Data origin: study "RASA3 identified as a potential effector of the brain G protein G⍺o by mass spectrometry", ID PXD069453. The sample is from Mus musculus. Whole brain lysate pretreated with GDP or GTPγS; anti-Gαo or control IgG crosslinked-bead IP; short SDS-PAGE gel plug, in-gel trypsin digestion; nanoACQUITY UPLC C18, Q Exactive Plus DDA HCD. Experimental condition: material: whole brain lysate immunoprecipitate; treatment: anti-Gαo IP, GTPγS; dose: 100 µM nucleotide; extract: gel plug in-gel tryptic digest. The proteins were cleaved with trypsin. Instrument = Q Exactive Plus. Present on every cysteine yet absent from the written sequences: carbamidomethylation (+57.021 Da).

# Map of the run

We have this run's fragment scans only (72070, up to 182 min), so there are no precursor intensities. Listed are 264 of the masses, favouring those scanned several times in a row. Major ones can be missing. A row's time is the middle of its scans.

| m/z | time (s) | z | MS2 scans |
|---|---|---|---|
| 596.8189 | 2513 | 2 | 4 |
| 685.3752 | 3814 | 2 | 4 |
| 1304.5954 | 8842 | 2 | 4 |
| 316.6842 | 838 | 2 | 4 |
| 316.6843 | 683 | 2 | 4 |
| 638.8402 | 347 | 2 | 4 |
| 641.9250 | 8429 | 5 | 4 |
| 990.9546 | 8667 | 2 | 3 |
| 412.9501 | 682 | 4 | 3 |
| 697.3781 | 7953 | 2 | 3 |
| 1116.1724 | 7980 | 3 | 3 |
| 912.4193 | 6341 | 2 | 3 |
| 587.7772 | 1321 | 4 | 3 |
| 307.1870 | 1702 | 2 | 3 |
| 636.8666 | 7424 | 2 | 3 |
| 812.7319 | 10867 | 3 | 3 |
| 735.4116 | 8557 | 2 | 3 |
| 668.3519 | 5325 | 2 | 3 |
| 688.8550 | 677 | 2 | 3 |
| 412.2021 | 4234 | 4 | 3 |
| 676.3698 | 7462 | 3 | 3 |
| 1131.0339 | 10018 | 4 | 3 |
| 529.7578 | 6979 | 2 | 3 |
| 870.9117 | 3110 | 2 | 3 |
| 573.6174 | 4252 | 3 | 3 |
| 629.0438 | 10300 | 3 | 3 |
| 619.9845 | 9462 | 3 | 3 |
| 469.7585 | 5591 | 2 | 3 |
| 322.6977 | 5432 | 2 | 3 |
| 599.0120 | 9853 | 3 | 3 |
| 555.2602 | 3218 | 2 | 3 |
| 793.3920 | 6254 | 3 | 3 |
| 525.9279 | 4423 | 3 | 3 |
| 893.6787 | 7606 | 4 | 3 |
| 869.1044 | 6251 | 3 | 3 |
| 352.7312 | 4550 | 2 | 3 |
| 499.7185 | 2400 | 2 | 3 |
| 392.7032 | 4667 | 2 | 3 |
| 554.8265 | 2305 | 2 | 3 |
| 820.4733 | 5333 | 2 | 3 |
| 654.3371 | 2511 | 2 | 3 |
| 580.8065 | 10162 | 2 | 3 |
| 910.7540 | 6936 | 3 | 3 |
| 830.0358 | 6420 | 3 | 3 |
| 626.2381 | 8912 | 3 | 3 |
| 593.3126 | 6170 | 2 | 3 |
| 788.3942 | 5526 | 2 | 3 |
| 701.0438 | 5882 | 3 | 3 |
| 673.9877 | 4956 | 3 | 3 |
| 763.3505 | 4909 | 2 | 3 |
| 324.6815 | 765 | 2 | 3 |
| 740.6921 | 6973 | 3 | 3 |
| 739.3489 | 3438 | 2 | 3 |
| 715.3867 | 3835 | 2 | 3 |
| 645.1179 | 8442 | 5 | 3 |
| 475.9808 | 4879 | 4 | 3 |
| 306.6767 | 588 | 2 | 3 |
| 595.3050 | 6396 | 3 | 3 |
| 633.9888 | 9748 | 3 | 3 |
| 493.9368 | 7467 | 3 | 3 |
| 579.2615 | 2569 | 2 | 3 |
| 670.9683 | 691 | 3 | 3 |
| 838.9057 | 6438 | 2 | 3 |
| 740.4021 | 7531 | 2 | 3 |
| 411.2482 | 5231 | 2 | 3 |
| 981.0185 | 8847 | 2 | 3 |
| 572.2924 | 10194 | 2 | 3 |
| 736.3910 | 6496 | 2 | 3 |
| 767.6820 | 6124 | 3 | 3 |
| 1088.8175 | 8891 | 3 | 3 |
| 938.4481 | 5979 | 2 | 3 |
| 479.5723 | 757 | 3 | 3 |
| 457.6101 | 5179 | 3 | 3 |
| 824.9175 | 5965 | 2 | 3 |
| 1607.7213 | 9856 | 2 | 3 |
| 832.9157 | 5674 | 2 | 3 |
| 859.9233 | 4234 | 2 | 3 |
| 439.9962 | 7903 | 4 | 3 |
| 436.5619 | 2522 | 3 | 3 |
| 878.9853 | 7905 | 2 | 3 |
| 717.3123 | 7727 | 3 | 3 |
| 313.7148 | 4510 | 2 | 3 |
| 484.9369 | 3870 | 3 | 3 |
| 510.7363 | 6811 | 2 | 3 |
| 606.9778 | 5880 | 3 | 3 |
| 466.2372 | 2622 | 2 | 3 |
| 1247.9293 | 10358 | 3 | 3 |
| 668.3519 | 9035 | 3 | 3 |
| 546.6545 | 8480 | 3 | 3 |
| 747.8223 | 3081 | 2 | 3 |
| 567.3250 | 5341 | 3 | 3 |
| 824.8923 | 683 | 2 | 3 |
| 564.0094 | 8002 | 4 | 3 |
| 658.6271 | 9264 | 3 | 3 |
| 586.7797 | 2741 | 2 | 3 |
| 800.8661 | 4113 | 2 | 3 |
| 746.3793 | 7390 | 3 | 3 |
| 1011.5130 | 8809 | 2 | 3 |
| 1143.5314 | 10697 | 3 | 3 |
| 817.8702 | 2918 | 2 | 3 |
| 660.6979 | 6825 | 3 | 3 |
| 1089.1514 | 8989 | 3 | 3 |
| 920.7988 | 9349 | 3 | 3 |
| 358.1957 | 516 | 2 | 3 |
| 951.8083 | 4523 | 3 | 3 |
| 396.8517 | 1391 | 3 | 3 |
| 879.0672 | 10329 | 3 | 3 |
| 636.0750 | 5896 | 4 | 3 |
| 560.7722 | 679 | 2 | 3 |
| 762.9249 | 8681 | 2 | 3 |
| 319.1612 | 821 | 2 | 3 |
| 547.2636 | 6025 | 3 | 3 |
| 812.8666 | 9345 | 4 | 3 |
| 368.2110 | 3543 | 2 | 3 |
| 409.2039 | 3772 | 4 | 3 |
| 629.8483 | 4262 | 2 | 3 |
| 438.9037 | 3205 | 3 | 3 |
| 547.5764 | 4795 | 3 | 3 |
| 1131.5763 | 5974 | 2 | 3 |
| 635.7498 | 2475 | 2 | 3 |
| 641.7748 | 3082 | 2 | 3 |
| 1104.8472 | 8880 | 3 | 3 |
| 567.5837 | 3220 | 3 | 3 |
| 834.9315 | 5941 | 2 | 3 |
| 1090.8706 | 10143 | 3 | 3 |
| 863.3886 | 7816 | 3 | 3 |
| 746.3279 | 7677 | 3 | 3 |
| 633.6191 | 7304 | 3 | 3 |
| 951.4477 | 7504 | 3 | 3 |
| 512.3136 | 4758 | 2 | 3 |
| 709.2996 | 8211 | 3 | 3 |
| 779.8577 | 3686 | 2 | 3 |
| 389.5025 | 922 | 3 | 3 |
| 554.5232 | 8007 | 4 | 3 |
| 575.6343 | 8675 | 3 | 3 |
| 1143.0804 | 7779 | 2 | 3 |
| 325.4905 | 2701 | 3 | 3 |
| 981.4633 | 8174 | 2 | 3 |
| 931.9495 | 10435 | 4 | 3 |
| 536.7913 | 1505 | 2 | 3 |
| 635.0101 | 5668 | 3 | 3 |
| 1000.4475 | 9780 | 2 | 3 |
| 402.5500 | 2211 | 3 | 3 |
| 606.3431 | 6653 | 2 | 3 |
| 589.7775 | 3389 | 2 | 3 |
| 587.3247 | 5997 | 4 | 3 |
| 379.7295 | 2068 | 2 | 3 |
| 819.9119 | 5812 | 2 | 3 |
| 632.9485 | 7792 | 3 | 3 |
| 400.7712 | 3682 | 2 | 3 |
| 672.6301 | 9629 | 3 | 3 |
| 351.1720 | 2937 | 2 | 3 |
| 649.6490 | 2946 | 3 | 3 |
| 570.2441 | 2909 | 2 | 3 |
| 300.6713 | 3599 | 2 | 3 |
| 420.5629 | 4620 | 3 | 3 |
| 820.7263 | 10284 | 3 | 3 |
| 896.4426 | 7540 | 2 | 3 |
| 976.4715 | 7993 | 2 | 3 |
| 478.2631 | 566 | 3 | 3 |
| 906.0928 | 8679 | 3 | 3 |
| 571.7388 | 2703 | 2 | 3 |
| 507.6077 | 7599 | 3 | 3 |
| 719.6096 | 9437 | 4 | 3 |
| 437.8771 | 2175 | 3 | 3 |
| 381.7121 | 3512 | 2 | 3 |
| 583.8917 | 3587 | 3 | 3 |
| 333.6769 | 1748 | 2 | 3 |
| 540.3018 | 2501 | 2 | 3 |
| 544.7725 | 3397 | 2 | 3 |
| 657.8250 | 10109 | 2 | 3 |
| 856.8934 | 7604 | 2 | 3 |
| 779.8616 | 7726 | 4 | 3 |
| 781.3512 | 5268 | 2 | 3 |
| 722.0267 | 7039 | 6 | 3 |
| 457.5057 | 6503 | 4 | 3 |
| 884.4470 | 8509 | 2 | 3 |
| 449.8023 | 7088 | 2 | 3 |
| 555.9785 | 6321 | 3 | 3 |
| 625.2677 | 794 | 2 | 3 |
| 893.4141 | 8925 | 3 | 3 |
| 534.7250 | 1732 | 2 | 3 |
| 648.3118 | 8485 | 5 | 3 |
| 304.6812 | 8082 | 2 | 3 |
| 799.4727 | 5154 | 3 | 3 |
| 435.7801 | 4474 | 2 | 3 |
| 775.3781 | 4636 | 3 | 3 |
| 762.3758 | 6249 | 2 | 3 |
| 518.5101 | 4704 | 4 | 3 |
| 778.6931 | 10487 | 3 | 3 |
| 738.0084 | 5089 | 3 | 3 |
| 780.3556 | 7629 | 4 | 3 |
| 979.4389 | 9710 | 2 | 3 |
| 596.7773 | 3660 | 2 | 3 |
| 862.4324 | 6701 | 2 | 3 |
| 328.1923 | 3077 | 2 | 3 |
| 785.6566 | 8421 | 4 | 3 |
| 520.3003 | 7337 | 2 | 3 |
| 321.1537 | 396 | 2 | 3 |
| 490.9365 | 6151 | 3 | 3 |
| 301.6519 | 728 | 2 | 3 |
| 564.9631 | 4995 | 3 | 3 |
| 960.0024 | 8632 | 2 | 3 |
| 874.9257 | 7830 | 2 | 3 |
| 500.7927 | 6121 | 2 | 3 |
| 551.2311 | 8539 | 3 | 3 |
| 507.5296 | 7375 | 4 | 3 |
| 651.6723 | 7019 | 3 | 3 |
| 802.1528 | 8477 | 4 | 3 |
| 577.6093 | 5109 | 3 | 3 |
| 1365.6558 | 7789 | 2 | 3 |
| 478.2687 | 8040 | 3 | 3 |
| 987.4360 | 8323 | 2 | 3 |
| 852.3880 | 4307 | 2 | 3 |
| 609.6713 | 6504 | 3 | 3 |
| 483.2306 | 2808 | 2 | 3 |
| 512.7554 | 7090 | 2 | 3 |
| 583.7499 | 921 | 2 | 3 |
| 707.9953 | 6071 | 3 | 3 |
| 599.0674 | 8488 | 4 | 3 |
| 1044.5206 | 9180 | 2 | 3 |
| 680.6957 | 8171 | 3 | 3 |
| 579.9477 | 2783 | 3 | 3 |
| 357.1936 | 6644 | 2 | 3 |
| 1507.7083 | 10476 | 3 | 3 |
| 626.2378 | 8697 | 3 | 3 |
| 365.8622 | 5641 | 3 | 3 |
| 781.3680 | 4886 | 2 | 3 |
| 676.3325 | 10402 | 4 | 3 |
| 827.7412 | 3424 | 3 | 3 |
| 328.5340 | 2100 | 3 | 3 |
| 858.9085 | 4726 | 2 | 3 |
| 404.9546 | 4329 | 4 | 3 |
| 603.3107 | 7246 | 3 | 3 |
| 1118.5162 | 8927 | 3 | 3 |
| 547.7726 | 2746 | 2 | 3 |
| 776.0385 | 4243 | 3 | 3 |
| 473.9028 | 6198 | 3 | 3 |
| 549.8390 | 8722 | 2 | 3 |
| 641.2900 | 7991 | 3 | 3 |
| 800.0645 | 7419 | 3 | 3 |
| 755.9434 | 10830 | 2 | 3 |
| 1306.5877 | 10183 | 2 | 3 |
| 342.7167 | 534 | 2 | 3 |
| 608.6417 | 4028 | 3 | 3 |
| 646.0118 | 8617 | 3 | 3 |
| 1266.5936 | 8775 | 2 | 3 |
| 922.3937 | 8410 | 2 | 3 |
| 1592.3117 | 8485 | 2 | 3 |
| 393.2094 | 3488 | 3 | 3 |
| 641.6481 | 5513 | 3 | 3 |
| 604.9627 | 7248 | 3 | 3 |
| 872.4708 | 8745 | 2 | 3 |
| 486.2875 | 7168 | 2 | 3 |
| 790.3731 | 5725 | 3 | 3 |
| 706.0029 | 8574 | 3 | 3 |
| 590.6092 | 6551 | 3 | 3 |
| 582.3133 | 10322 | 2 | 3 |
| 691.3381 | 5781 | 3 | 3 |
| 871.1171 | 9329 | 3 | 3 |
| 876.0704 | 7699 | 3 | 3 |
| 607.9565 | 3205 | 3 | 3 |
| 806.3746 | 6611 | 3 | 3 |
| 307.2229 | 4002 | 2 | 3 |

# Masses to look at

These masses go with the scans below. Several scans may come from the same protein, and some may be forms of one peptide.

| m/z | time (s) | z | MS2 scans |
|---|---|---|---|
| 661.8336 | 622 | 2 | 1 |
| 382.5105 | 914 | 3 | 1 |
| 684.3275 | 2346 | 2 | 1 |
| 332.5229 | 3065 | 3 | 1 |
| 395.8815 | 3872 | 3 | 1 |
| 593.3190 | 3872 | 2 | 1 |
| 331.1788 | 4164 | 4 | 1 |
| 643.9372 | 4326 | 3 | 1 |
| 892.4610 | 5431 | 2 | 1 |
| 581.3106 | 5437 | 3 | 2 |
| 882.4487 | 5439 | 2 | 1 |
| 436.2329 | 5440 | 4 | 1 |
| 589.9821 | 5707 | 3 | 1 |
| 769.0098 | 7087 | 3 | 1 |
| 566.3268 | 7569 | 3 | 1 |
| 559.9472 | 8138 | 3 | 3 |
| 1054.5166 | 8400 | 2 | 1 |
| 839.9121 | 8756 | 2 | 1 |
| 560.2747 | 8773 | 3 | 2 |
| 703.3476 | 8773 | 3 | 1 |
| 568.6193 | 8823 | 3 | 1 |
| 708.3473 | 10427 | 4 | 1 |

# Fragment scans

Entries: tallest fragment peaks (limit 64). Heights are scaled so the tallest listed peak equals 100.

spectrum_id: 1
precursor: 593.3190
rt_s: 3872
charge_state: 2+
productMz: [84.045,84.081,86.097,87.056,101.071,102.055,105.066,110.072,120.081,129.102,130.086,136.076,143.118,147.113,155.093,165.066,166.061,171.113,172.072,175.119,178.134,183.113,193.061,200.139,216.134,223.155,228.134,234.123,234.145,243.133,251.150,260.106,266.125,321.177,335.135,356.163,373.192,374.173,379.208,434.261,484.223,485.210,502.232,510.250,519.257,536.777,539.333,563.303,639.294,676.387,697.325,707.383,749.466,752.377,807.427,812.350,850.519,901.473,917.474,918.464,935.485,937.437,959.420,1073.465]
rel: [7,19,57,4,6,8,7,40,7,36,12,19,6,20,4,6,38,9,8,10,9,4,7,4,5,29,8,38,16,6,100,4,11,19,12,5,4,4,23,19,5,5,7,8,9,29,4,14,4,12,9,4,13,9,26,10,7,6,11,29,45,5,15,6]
Call: LHQMIELSSK, 0.99
From: Heat shock 70 kDa protein 12A (Hspa12a, Q8K0U4)
Peaks accounted for: y1+ 147.113; y2+ 234.145; y3+ 321.177; y4+ 434.261; y5+ 563.303; y6+ 676.387; y7+ 807.427; y8+ 935.485; y9++ 536.777; b2+ 251.150; b3+ 379.208; b4+ 510.250; b6+ 752.377; y1-H2O+ 129.102; y1-NH3+ 130.086; y2-H2O+ 216.134; y8-H2O+ 917.474; y8-NH3+ 918.464; a2+ 223.155; internal-IE 243.133; internal-QM 260.106; internal-HQ 266.125; internal-MIE-H2O 356.163; internal-QMI 373.192; internal-MIE 374.173; internal-QMIE 502.232; imm E-H2O 84.045; imm K-NH3 84.081; imm L/I 86.097; imm Q 101.071; imm E 102.055; imm H 110.072

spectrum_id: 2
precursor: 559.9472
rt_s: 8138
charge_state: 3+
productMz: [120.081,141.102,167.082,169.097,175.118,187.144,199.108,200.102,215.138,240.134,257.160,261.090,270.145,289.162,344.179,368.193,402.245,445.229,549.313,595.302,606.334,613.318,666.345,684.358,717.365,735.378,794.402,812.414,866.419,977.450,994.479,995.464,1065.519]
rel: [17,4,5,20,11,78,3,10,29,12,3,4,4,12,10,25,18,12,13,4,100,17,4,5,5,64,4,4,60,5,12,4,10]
Call: TLETPAAQMEGFLNR, 0.99
From: Spectrin beta chain, non-erythrocytic 1 (Sptbn1, Q62261)
Peaks accounted for: y1+ 175.118; y2+ 289.162; y3+ 402.245; y4+ 549.313; y5+ 606.334; y6+ 735.378; y6++ 368.193; y7+ 866.419; y8+ 994.479; y9+ 1065.519; b2+ 215.138; b3+ 344.179; b4+ 445.229; b6+ 613.318; b7+ 684.358; b8+ 812.414; y6-H2O+ 717.365; y8-NH3+ 977.450; b6-H2O+ 595.302; b7-H2O+ 666.345; b8-H2O+ 794.402; a2+ 187.144; internal-PA-CO 141.102; internal-PA 169.097; internal-TP 199.108; internal-AQ 200.102; internal-PAA 240.134; internal-ME 261.090; internal-TPA 270.145; imm F 120.081

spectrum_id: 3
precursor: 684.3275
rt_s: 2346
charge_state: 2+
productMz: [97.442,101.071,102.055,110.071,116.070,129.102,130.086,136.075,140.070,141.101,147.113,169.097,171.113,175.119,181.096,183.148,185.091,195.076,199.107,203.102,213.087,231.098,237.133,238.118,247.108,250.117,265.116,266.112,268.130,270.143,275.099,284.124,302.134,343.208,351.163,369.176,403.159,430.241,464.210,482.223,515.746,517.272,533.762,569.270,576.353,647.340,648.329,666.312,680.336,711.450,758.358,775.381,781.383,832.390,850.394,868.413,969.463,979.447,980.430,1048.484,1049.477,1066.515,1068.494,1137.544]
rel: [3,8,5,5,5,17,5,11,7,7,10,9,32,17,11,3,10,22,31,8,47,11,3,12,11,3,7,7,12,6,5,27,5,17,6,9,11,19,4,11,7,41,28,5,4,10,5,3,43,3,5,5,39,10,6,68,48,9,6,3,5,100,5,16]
Call: ETAPTSTYSSPAR, 0.99
From: Heat shock 70 kDa protein 12A (Hspa12a, Q8K0U4)
Peaks accounted for: y1+ 175.119; y3+ 343.208; y4+ 430.241; y5+ 517.272; y6+ 680.336; y7+ 781.383; y8+ 868.413; y9+ 969.463; y10+ 1066.515; y10++ 533.762; y11+ 1137.544; b2+ 231.098; b3+ 302.134; b2-H2O+ 213.087; b3-H2O+ 284.124; b5-H2O+ 482.223; a1+ 102.055; a2+ 203.102; internal-AP-CO 141.101; internal-AP 169.097; internal-PT-CO 171.113; internal-PT-H2O 181.096; internal-SP 185.091; internal-PT 199.107; internal-TY-H2O 247.108; internal-TY 265.116; internal-TAP 270.143; imm Y 136.075

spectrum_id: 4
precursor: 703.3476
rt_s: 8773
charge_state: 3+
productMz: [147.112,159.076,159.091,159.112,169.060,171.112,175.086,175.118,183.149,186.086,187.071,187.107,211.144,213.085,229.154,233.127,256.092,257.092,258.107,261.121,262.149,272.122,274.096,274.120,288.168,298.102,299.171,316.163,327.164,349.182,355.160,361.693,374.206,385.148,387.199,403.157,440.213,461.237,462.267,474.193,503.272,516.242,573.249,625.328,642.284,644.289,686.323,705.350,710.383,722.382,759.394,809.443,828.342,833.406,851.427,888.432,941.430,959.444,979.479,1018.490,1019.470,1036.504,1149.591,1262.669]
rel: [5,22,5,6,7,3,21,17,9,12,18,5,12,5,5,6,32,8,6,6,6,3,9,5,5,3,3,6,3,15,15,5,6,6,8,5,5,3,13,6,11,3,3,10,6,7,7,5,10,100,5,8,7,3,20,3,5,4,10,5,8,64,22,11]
Call: DASVAEAW(ox)LLGQEPYLSSR, 0.90
From: Spectrin beta chain, non-erythrocytic 1 (Sptbn1, Q62261)
Peaks accounted for: y1+ 175.118; y2+ 262.149; y3+ 349.182; y4+ 462.267; y5+ 625.328; y6+ 722.382; y6++ 361.693; y7+ 851.427; y8+ 979.479; y9+ 1036.504; y10+ 1149.591; y11+ 1262.669; b2+ 187.071; b6+ 573.249; b7+ 644.289; b9+ 959.444; y6-NH3+ 705.350; y7-H2O+ 833.406; y9-H2O+ 1018.490; y9-NH3+ 1019.470; y13-H2O++ 759.394; b2-H2O+ 169.060; b3-H2O+ 256.092; b4-H2O+ 355.160; b8-H2O+ 828.342; b9-H2O+ 941.430; a2+ 159.076; internal-SV-CO 159.112; internal-VA 171.112; internal-GQ 186.086; internal-SV 187.107; internal-PY-CO 233.127; internal-QE 258.107; internal-PY 261.121; internal-AEA 272.122; internal-AW(ox) 274.120; internal-W(ox)L-CO 288.168; internal-LGQ 299.171; internal-W(ox)L 316.163; internal-PYL 374.206; internal-EAW(ox)-H2O 385.148; internal-AW(ox)L 387.199; internal-EAW(ox) 403.157; internal-PYLS 461.237; internal-EAW(ox)L 516.242; imm W 159.091

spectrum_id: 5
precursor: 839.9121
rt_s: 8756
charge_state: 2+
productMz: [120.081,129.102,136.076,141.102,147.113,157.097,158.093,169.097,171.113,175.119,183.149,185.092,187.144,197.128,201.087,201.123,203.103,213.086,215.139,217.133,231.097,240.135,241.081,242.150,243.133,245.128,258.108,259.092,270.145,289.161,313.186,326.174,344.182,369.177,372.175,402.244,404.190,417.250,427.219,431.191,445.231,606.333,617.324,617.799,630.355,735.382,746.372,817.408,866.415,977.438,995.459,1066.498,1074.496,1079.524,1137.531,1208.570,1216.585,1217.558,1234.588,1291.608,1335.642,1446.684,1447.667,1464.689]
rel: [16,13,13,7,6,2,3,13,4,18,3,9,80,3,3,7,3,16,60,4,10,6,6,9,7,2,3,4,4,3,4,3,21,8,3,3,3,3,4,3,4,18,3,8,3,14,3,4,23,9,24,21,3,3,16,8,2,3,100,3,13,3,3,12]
Compared with scan 2, the neutral mass is about 0.99 Da heavier. Recurring here: scan 2's b3+, b4+, y1+, y2+, y3+, y5+, y6+ and y7+. Shifted by that mass: scan 2's y8+ to 995.459, y9+ to 1066.498.
Call: TLETPAAQ(deam)MEGFLNR, 0.99
From: Spectrin beta chain, non-erythrocytic 1 (Sptbn1, Q62261)
Peaks accounted for: y1+ 175.119; y2+ 289.161; y3+ 402.244; y5+ 606.333; y6+ 735.382; y7+ 866.415; y8+ 995.459; y9+ 1066.498; y10+ 1137.531; y11+ 1234.588; y11++ 617.799; y12+ 1335.642; y13+ 1464.689; b2+ 215.139; b3+ 344.182; b4+ 445.231; y1-NH3+ 158.093; y8-H2O+ 977.438; y11-H2O+ 1216.585; y11-NH3+ 1217.558; y13-H2O+ 1446.684; y13-NH3+ 1447.667; b2-H2O+ 197.128; b3-H2O+ 326.174; b4-H2O+ 427.219; a2+ 187.144; internal-PA-CO 141.102; internal-PA 169.097; internal-AQ(deam) 201.087; internal-ET-CO 203.103; internal-ET-H2O 213.086; internal-ET 231.097; internal-PAA 240.135; internal-LE 243.133; internal-TPA 270.145; internal-PAAQ(deam) 369.177; imm F 120.081

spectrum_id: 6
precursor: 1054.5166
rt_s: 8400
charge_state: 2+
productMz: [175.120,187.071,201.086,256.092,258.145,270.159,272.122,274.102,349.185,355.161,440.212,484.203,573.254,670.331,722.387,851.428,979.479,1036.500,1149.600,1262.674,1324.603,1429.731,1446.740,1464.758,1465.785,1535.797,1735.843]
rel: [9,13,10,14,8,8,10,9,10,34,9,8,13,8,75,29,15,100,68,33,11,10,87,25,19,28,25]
Same neutral mass as scan 4, at another charge, but 6 min earlier. Shared peaks include that scan's y1+, y3+, y6+, y7+, y8+, y9+, y10+ and y11+.
Call: DASVAEAW(ox)LLGQEPYLSSR, 0.90
From: Spectrin beta chain, non-erythrocytic 1 (Sptbn1, Q62261)
Peaks accounted for: y1+ 175.120; y3+ 349.185; y6+ 722.387; y7+ 851.428; y8+ 979.479; y9+ 1036.500; y10+ 1149.600; y11+ 1262.674; y12+ 1464.758; y13+ 1535.797; y15+ 1735.843; b2+ 187.071; b3+ 274.102; b6+ 573.254; y12-H2O+ 1446.740; b3-H2O+ 256.092; b4-H2O+ 355.161; internal-AE 201.086; internal-ASV 258.145

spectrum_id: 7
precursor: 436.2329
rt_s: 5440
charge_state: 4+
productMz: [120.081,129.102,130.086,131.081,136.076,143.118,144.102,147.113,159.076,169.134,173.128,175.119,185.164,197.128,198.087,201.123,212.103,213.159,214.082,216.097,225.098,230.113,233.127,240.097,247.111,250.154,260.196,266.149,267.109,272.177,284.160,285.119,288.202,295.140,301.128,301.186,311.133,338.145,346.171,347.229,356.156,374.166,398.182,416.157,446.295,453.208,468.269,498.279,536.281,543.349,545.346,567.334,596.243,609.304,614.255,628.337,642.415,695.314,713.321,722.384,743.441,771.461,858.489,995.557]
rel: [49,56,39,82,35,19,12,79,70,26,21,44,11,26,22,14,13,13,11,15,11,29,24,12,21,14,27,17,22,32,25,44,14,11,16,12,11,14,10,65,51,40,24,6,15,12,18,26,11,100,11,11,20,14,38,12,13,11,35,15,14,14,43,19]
Call: SAASGIPYHSEVPVSLK, 0.99
From: Spectrin beta chain, non-erythrocytic 1 (Sptbn1, Q62261)
Peaks accounted for: y1+ 147.113; y2+ 260.196; y3+ 347.229; y4+ 446.295; y5+ 543.349; y5++ 272.177; y6+ 642.415; y7+ 771.461; y8+ 858.489; y9+ 995.557; y9++ 498.279; y11++ 628.337; b2+ 159.076; b3+ 230.113; b5+ 374.166; y1-H2O+ 129.102; y1-NH3+ 130.086; b3-H2O+ 212.103; b5-H2O+ 356.156; a2+ 131.081; a5+ 346.171; internal-VP-CO 169.134; internal-SL-CO 173.128; internal-VP 197.128; internal-ASG-H2O 198.087; internal-SL 201.123; internal-ASG 216.097; internal-HS 225.098; internal-PVS-H2O 266.149; internal-PVS 284.160; internal-YH 301.128; internal-PYH 398.182; internal-HSEV 453.208; internal-PYHSE 614.255; internal-PYHSEV 713.321; imm Y 136.076

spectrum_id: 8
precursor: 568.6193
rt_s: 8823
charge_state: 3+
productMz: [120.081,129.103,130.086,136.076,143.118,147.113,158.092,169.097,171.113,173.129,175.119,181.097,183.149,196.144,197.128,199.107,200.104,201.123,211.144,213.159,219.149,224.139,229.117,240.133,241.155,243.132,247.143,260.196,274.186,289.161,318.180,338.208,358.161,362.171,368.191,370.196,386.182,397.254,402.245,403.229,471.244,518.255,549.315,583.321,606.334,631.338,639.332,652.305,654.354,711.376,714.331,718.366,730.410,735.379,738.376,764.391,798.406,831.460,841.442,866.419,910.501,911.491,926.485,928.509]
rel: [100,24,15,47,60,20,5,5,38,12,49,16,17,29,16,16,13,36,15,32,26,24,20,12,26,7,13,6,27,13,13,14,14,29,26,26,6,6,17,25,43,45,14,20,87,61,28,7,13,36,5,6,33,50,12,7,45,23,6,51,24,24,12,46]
Relative to scan 2, this peptide measures about 26.02 Da heavier. Shared peaks include scan 2's y1+, y2+, y3+, y4+, y5+, y6+, y6++ and y7+. Moved by the same mass: that scan's b2+ to 241.155, b3+ to 370.196, b4+ to 471.244, b6+ to 639.332.
Call: (+26)-TLETPAAQMEGFLNR, 0.85
From: Spectrin beta chain, non-erythrocytic 1 (Sptbn1, Q62261)
Peaks accounted for: y1+ 175.119; y2+ 289.161; y3+ 402.245; y4+ 549.315; y5+ 606.334; y6+ 735.379; y6++ 368.191; y7+ 866.419; b2+ 241.155; b3+ 370.196; b4+ 471.244; b6+ 639.332; y1-NH3+ 158.092; a2+ 213.159; internal-PAA 240.133; internal-GFL 318.180; imm F 120.081

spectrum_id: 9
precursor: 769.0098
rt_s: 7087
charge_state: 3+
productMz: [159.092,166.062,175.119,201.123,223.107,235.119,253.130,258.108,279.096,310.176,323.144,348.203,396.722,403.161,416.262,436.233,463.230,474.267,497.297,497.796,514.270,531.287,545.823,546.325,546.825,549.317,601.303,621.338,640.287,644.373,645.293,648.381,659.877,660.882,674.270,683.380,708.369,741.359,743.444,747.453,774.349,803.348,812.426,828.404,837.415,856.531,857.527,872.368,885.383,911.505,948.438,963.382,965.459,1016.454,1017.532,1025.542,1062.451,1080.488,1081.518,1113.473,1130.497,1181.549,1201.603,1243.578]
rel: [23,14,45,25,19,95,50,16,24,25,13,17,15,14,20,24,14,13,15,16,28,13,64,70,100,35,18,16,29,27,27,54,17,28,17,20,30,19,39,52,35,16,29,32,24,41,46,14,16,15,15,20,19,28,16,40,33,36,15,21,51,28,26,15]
Call: SW(ox)HNVYCVINNQEMGFYK, 0.70
From: Spectrin beta chain, non-erythrocytic 1 (Sptbn1, Q62261), if the peptide is right
Peaks accounted for: y2+ 310.176; y4+ 514.270; y6+ 774.349; y8+ 1016.454; y9+ 1130.497; y10+ 1243.578; b5+ 640.287; b6+ 803.348; b7+ 963.382; b8+ 1062.451; b10++ 645.293; y7-NH3+ 885.383; y9-NH3+ 1113.473; imm W 159.092

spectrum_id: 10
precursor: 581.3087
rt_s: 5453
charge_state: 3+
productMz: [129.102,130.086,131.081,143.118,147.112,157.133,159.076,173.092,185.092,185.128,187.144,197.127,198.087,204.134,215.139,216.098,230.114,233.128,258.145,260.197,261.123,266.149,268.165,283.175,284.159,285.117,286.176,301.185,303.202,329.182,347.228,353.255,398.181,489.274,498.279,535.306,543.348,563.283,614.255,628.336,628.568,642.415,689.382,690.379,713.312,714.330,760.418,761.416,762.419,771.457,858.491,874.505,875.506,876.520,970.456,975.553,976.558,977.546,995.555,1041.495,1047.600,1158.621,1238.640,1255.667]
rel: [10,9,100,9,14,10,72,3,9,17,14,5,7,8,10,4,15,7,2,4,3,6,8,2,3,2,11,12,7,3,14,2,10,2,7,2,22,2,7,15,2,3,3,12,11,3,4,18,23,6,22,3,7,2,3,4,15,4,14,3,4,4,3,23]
The same neutral mass as scan 7, at another charge and at about the same time. The peaks in common include that scan's y3+, y5+, y6+, y7+, y8+, y9+, y9++ and y11++.
Call: SAASGIPYHSEVPVSLK, 0.99
From: Spectrin beta chain, non-erythrocytic 1 (Sptbn1, Q62261)
Peaks accounted for: y1+ 147.112; y2+ 260.197; y3+ 347.228; y5+ 543.348; y6+ 642.415; y7+ 771.457; y8+ 858.491; y9+ 995.555; y9++ 498.279; y10+ 1158.621; y11+ 1255.667; y11++ 628.336; b2+ 159.076; b3+ 230.114; y1-H2O+ 129.102; y1-NH3+ 130.086; y4-NH3++ 215.139; y9-H2O+ 977.546; y9-H2O++ 489.274; y11-NH3+ 1238.640; a2+ 131.081; internal-VP 197.127; internal-ASG-H2O 198.087; internal-ASG 216.098; internal-PY-CO 233.128; internal-SGI 258.145; internal-PY 261.123; internal-PVS-H2O 266.149; internal-GIP 268.165; internal-PVS 284.159; internal-ASGI 329.182; internal-PYH 398.181; internal-PYHSE 614.255

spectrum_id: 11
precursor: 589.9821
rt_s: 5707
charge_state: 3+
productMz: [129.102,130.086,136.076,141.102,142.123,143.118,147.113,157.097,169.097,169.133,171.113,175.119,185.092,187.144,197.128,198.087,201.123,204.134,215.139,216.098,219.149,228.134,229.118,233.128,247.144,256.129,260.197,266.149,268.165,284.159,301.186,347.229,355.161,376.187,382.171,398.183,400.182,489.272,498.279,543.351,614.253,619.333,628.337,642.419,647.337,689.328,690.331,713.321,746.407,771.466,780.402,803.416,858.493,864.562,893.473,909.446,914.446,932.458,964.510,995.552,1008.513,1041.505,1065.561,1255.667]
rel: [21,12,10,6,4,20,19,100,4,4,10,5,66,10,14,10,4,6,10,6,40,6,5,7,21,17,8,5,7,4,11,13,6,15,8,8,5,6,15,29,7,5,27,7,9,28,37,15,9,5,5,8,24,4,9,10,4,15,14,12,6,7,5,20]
Against scan 10, the neutral mass is about 26.02 Da heavier. Recurring here: scan 10's y5+, y6+, y7+, y8+, y9+, y9++, y11+ and y11++. Moved by the same mass: scan 10's b2+ to 185.092, b3+ to 256.129.
Call: (+26)-SAASGIPYHSEVPVSLK, 0.85
From: Spectrin beta chain, non-erythrocytic 1 (Sptbn1, Q62261)
Peaks accounted for: y1+ 147.113; y2+ 260.197; y3+ 347.229; y5+ 543.351; y6+ 642.419; y7+ 771.466; y8+ 858.493; y9+ 995.552; y9++ 498.279; y11+ 1255.667; y11++ 628.337; b2+ 185.092; b3+ 256.129; b5+ 400.182; y1-H2O+ 129.102; y1-NH3+ 130.086; y4-NH3++ 215.139; y9-H2O++ 489.272; y11-H2O++ 619.333; b5-H2O+ 382.171; a2+ 157.097; a3+ 228.134; internal-GI-CO 143.118; internal-VP-CO 169.133; internal-GI 171.113; internal-VP 197.128; internal-ASG-H2O 198.087; internal-SL 201.123; internal-ASG 216.098; internal-EV 229.118; internal-PVS-H2O 266.149; internal-GIP 268.165; internal-PVS 284.159; internal-PYH 398.183; internal-PYHSE 614.253; internal-PYHSEV 713.321; imm Y 136.076

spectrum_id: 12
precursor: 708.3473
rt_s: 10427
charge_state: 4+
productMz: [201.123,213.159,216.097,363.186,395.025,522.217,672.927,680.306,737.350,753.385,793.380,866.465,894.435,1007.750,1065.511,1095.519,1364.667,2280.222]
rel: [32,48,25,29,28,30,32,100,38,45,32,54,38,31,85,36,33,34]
Call: DLEEHIISAGLADMVAAAETITTDSEK, 0.90
From: Cullin-5 (Cul5, Q9D5V5)
Peaks accounted for: y3+ 363.186; y6+ 680.306; y7+ 793.380; y8+ 894.435; b6+ 737.350; b10+ 1065.511; b13+ 1364.667; y22-NH3++ 1095.519; a2+ 201.123; internal-SAG 216.097

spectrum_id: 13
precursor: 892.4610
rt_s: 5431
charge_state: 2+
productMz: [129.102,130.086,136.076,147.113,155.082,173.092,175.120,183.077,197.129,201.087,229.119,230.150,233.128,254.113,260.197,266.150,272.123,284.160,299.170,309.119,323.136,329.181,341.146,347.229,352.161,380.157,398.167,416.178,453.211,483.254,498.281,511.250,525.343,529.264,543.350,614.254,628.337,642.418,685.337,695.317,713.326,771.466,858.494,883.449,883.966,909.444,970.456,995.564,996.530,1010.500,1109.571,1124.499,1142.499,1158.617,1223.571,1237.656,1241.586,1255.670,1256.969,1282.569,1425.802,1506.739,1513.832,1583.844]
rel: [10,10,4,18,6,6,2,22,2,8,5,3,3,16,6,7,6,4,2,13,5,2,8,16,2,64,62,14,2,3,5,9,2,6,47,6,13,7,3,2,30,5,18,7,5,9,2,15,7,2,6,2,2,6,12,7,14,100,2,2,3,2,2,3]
Against scan 10, the neutral mass is about 42.00 Da heavier. The peaks in common include scan 10's y5+, y6+, y7+, y8+, y9++, y10+, y11+ and y11++. Shifted by that mass: scan 10's b3+ to 272.123.
Call: (ac)-SAASGIPYHSEVPVSLK, 0.85
From: Spectrin beta chain, non-erythrocytic 1 (Sptbn1, Q62261)
Peaks accounted for: y1+ 147.113; y2+ 260.197; y3+ 347.229; y5+ 543.350; y6+ 642.418; y7+ 771.466; y8+ 858.494; y9++ 498.281; y10+ 1158.617; y11+ 1255.670; y11++ 628.337; y15+ 1583.844; b2+ 201.087; b3+ 272.123; b5+ 416.178; b6+ 529.264; b12+ 1241.586; y1-H2O+ 129.102; y1-NH3+ 130.086; y5-H2O+ 525.343; y11-H2O+ 1237.656; b2-H2O+ 183.077; b3-H2O+ 254.113; b4-H2O+ 341.146; b5-H2O+ 398.167; b6-H2O+ 511.250; b11-H2O+ 1124.499; b12-H2O+ 1223.571; a2+ 173.092; internal-VP 197.129; internal-EV 229.119; internal-PVS-H2O 266.150; internal-PVS 284.160; internal-ASGI 329.181; internal-HSEV 453.211; internal-PYHSE 614.254; internal-PYHSEV 713.326; imm Y 136.076

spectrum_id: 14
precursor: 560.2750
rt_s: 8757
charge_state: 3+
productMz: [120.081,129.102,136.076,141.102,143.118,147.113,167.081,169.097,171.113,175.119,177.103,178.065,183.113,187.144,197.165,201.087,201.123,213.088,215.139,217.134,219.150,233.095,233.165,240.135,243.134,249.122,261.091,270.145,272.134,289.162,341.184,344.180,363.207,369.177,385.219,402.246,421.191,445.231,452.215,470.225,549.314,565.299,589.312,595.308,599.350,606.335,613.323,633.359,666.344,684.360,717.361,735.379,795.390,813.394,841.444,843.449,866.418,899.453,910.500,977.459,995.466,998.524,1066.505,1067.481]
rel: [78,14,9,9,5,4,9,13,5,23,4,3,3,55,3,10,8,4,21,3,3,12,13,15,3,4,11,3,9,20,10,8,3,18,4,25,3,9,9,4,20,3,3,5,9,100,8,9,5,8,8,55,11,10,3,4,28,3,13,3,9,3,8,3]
Same neutral mass as scan 5, in a different charge state and at about the same time. Recurring here: scan 5's y1+, y2+, y3+, y5+, y6+, y7+, y8+ and y9+.
Call: TLETPAAQ(deam)MEGFLNR, 0.99
From: Spectrin beta chain, non-erythrocytic 1 (Sptbn1, Q62261)
Peaks accounted for: y1+ 175.119; y2+ 289.162; y3+ 402.246; y4+ 549.314; y5+ 606.335; y6+ 735.379; y7+ 866.418; y8+ 995.466; y9+ 1066.505; b2+ 215.139; b3+ 344.180; b4+ 445.231; b6+ 613.323; b7+ 684.360; b8+ 813.394; y2-NH3+ 272.134; y3-NH3+ 385.219; y5-NH3+ 589.312; y6-H2O+ 717.361; y8-H2O+ 977.459; b6-H2O+ 595.308; b7-H2O+ 666.344; b8-H2O+ 795.390; a2+ 187.144; internal-PA-CO 141.102; internal-PA 169.097; internal-AQ(deam) 201.087; internal-Q(deam)M-CO 233.095; internal-PAA 240.135; internal-LE 243.134; internal-Q(deam)M 261.091; internal-TPA 270.145; internal-TPAA 341.184; internal-PAAQ(deam) 369.177; imm F 120.081

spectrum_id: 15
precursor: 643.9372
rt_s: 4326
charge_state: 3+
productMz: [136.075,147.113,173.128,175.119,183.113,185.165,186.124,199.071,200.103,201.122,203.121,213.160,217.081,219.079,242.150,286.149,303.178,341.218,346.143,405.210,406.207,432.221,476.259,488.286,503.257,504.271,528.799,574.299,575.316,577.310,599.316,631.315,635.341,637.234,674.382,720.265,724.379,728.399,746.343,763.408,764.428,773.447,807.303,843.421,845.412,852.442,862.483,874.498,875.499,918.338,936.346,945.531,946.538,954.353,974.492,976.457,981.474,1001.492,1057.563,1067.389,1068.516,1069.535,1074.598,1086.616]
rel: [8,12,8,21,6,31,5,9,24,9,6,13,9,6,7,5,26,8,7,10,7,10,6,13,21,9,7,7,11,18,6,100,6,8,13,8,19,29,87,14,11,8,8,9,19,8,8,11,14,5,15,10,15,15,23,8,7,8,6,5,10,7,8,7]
Call: M(ox)AGTMETSEMVN(deam)GAAEQR, 0.85 or MAGTM(ox)ETSEMVN(deam)GAAEQR, 0.15
From: Spectrin beta chain, non-erythrocytic 1 (Sptbn1, Q62261)
Peaks accounted for (top candidate): y1+ 175.119; y2+ 303.178; y3+ 432.221; y4+ 503.257; y5+ 574.299; y6+ 631.315; y7+ 746.343; y8+ 845.412; y9+ 976.457; b2+ 219.079; b6+ 637.234; b9+ 954.353; y2-NH3+ 286.149; b7-H2O+ 720.265; b8-H2O+ 807.303; b9-H2O+ 936.346; b10-H2O+ 1067.389; internal-SE-H2O 199.071; internal-GAA 200.103; internal-SE 217.081; internal-MVN(deam) 346.143

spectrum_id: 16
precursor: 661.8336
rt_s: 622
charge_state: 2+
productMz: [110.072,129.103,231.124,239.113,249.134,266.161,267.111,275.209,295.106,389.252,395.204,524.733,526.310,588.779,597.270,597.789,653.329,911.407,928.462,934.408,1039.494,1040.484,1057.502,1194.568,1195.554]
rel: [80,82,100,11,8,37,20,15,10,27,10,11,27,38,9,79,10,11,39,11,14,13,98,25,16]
Call: KHEW(ox)EAHNKK, 0.85
From: Spectrin beta chain, non-erythrocytic 1 (Sptbn1, Q62261)
Peaks accounted for: y2+ 275.209; y3+ 389.252; y4+ 526.310; y7+ 928.462; y8+ 1057.502; y9+ 1194.568; y9++ 597.789; b2+ 266.161; b3+ 395.204; b4+ 597.270; b7+ 934.408; b8++ 524.733; b9++ 588.779; y1-H2O+ 129.103; y8-H2O+ 1039.494; y8-NH3+ 1040.484; b2-NH3+ 249.134; prec-NH3++ 653.329; internal-HE-CO 239.113; internal-HE 267.111; imm H 110.072

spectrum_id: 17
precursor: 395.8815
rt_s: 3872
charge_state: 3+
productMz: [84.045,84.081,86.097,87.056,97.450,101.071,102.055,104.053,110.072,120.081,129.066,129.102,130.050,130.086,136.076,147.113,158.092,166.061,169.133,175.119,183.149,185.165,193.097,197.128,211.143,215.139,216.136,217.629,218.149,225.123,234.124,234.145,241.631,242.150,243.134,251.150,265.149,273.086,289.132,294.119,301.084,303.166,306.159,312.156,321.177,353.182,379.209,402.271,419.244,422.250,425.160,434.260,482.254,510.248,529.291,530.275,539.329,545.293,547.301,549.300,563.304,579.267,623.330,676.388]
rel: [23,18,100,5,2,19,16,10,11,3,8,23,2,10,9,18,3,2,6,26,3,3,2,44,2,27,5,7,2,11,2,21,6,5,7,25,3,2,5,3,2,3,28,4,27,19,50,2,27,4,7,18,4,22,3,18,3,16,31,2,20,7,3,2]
The same neutral mass as scan 1, at another charge and at about the same time. Shared peaks include that scan's b3+, b4+, y1+, y2+, y3+, y4+, y5+ and y6+.
Call: LHQMIELSSK, 0.99
From: Heat shock 70 kDa protein 12A (Hspa12a, Q8K0U4)
Peaks accounted for: y1+ 147.113; y2+ 234.145; y3+ 321.177; y4+ 434.260; y5+ 563.304; y6+ 676.388; b2+ 251.150; b3+ 379.209; b4+ 510.248; b5+ 623.330; y1-H2O+ 129.102; y1-NH3+ 130.086; y2-H2O+ 216.136; y3-H2O+ 303.166; y5-H2O+ 545.293; a4+ 482.254; internal-IE-CO 215.139; internal-IE-H2O 225.123; internal-IE 243.134; imm E-H2O 84.045; imm K-NH3 84.081; imm L/I 86.097; imm Q 101.071; imm E 102.055; imm M 104.053; imm H 110.072

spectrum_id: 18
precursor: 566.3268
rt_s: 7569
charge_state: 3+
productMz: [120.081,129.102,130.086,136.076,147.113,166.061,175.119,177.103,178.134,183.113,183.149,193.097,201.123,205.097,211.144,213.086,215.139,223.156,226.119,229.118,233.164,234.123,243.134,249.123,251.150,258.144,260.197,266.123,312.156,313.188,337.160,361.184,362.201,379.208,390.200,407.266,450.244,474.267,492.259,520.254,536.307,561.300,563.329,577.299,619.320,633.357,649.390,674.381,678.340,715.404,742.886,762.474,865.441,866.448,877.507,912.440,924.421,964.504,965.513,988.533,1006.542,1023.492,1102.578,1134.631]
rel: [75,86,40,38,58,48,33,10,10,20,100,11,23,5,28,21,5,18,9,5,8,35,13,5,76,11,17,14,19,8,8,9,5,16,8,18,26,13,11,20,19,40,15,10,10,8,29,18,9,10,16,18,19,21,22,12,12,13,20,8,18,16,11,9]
Call: IHQALKEDILEFIK, 0.99
From: Cullin-5 (Cul5, Q9D5V5)
Peaks accounted for: y1+ 147.113; y2+ 260.197; y3+ 407.266; y4+ 536.307; y5+ 649.390; y6+ 762.474; y7+ 877.507; y8+ 1006.542; y9+ 1134.631; b2+ 251.150; b3+ 379.208; b4+ 450.244; b5+ 563.329; y1-H2O+ 129.102; y1-NH3+ 130.086; y8-H2O+ 988.533; y12-NH3++ 715.404; a2+ 223.156; internal-QAL 313.188; internal-HQA 337.160; internal-LEF 390.200; imm F 120.081

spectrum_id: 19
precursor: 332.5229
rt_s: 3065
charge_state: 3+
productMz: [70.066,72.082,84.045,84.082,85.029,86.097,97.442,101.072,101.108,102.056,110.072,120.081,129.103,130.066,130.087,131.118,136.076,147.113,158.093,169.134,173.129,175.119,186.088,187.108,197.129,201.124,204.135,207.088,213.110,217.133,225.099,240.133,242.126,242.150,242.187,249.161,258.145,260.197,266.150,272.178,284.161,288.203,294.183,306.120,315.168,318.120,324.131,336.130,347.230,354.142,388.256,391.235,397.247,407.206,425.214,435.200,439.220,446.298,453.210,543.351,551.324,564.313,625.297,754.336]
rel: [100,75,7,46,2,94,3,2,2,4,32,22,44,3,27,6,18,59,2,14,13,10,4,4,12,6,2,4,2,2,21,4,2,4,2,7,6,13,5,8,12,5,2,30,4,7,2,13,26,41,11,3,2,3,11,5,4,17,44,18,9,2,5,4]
Against scan 7, the neutral mass is about 746.36 Da lighter. Shared peaks include that scan's y1+, y2+, y3+, y4+, y5+ and y5++.
Call: HSEVPVSLK, 0.99
From: Spectrin beta chain, non-erythrocytic 1 (Sptbn1, Q62261)
Peaks accounted for: y1+ 147.113; y2+ 260.197; y3+ 347.230; y4+ 446.298; y5+ 543.351; y5++ 272.178; b2+ 225.099; b3+ 354.142; b4+ 453.210; y1-H2O+ 129.103; y1-NH3+ 130.087; y2-H2O+ 242.187; b2-H2O+ 207.088; b3-H2O+ 336.130; b4-H2O+ 435.200; a4+ 425.214; internal-VP-CO 169.134; internal-SL-CO 173.129; internal-VS 187.108; internal-VP 197.129; internal-SL 201.124; internal-PVS-H2O 266.150; internal-PVS 284.161; internal-PVSL 397.247; imm P 70.066; imm V 72.082; imm E-H2O 84.045; imm K-NH3 84.082; imm L/I 86.097; imm K 101.108; imm E 102.056; imm H 110.072

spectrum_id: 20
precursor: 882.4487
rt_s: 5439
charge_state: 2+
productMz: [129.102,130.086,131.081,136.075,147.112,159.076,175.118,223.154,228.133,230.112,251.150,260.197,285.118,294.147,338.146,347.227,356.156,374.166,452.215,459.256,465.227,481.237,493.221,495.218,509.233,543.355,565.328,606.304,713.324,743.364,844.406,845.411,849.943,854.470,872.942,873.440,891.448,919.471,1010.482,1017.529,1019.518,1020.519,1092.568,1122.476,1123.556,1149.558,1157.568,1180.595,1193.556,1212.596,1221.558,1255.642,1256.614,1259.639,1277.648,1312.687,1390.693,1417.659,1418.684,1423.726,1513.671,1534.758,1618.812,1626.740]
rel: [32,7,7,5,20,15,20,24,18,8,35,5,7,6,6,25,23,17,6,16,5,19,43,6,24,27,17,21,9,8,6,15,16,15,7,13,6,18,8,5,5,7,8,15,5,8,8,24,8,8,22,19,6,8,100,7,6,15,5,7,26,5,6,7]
Compared with scan 10, the neutral mass is about 21.98 Da heavier. Shared peaks include that scan's b2+, b3+, y1+, y2+, y3+ and y5+. Moved by the same mass: that scan's y9+ to 1017.529, y10+ to 1180.595, y11+ to 1277.648.
Call: SAASGIPYHSEVPVSLK + a sodium ion in place of a proton (+21.982 Da) (site open), 0.90
From: Spectrin beta chain, non-erythrocytic 1 (Sptbn1, Q62261)
Peaks accounted for: y1+ 147.112; y2+ 260.197; y3+ 347.227; y5+ 543.355; y9+ 1017.529; y10+ 1180.595; y11+ 1277.648; b2+ 159.076; b3+ 230.112; b5+ 374.166; b11+ 1122.476; b12+ 1221.558; b14+ 1417.659; y1-H2O+ 129.102; y1-NH3+ 130.086; y11-H2O+ 1259.639; b5-H2O+ 356.156; a2+ 131.081; a12+ 1193.556; prec-H2O++ 873.440; imm Y 136.075

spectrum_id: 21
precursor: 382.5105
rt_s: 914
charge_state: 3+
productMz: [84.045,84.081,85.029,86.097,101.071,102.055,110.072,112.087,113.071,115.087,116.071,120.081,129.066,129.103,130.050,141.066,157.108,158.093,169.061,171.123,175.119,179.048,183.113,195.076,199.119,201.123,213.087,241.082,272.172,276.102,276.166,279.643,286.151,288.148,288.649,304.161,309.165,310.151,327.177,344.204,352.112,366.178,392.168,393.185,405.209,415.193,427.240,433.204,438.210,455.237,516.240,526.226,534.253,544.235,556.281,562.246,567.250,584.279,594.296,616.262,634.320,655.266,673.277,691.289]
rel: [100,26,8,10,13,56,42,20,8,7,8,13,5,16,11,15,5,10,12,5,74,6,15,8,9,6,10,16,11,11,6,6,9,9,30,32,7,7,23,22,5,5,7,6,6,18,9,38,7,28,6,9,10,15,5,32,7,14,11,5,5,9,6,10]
Call: (ac)-RQQEEEER, 0.90
From: Spectrin beta chain, non-erythrocytic 1 (Sptbn1, Q62261)
Peaks accounted for: y1+ 175.119; y2+ 304.161; y3+ 433.204; y4+ 562.246; y5+ 691.289; b1+ 199.119; b2+ 327.177; b3+ 455.237; b4+ 584.279; y1-H2O+ 157.108; y1-NH3+ 158.093; y2-H2O+ 286.151; y3-H2O+ 415.193; y4-H2O+ 544.235; y5-H2O+ 673.277; b2-H2O+ 309.165; b2-NH3+ 310.151; b3-NH3+ 438.210; b4-NH3+ 567.250; a1+ 171.123; a3+ 427.240; a4+ 556.281; imm E-H2O 84.045; imm Q 101.071; imm E 102.055; imm R-NH3 112.087

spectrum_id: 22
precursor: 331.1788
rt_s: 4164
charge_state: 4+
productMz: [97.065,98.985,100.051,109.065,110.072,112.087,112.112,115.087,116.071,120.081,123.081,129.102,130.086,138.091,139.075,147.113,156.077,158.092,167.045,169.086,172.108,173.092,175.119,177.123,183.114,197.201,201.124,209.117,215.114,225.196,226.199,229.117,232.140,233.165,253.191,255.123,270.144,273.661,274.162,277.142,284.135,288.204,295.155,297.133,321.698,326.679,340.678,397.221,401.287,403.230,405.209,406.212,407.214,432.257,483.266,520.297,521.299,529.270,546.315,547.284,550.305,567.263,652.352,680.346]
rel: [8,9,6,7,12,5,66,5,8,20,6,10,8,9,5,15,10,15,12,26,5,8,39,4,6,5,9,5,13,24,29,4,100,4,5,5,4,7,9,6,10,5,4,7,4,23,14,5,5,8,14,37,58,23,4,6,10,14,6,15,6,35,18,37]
Call: KVDWLTEKM(ox)R, 0.90
From: Eukaryotic initiation factor 4A-III (Eif4a3, Q91VC3)
Peaks accounted for: y1+ 175.119; y5+ 680.346; y5++ 340.678; y6++ 397.221; b4+ 529.270; y1-NH3+ 158.092; prec-H2O++++ 326.679; imm R-NH3 112.087

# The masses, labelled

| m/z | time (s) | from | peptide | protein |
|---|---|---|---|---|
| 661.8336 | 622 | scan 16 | KHEW(ox)EAHNKK | Sptbn1 |
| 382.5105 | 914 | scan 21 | (ac)-RQQEEEER | Sptbn1 |
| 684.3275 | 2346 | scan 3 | ETAPTSTYSSPAR | Hspa12a |
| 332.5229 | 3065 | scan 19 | HSEVPVSLK | Sptbn1 |
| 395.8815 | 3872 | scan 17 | LHQMIELSSK | Hspa12a |
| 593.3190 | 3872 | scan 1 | LHQMIELSSK | Hspa12a |
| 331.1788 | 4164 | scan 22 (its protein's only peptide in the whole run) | KVDWLTEKM(ox)R | Eif4a3 (rests on one peptide) |
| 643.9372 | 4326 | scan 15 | M(ox)AGTMETSEMVN(deam)GAAEQR (site uncertain) | Sptbn1 |
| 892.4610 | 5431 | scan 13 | (ac)-SAASGIPYHSEVPVSLK | Sptbn1 |
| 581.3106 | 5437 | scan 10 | SAASGIPYHSEVPVSLK | Sptbn1 |
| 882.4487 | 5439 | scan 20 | SAASGIPYHSEVPVSLK plus a sodium ion in place of a proton (+21.982 Da), site not determined | Sptbn1 |
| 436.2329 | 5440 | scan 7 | SAASGIPYHSEVPVSLK | Sptbn1 |
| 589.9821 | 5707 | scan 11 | (+26)-SAASGIPYHSEVPVSLK | Sptbn1 |
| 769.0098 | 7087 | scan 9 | SW(ox)HNVYCVINNQEMGFYK (uncertain) | Sptbn1, if the peptide is right |
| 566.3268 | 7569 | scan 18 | IHQALKEDILEFIK | Cul5 |
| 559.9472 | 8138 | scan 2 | TLETPAAQMEGFLNR | Sptbn1 |
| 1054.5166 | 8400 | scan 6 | DASVAEAW(ox)LLGQEPYLSSR | Sptbn1 |
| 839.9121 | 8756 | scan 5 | TLETPAAQ(deam)MEGFLNR | Sptbn1 |
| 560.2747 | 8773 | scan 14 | TLETPAAQ(deam)MEGFLNR | Sptbn1 |
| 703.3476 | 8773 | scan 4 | DASVAEAW(ox)LLGQEPYLSSR | Sptbn1 |
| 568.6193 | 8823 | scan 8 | (+26)-TLETPAAQMEGFLNR | Sptbn1 |
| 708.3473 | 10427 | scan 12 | DLEEHIISAGLADMVAAAETITTDSEK | Cul5 |

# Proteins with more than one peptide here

- Scans 1, 3 and 17: 2 peptides of Heat shock 70 kDa protein 12A (Hspa12a, Q8K0U4). These scans cover residues 15-27 and 251-260 of its 675 residues.
- Scans 2, 4, 5, 6, 7, 8, 10, 11, 13, 14, 15, 16, 19, 20 and 21: 7 peptides of Spectrin beta chain, non-erythrocytic 1 (Sptbn1, Q62261). These scans cover residues 2025-2043, 2089-2096, 2140-2157, 2191-2215 and 2241-2257 of its 2363 residues. Scan 9 may belong here too.
- Scans 12 and 18: 2 peptides of Cullin-5 (Cul5, Q9D5V5). These scans cover residues 61-74 and 313-339 of its 780 residues.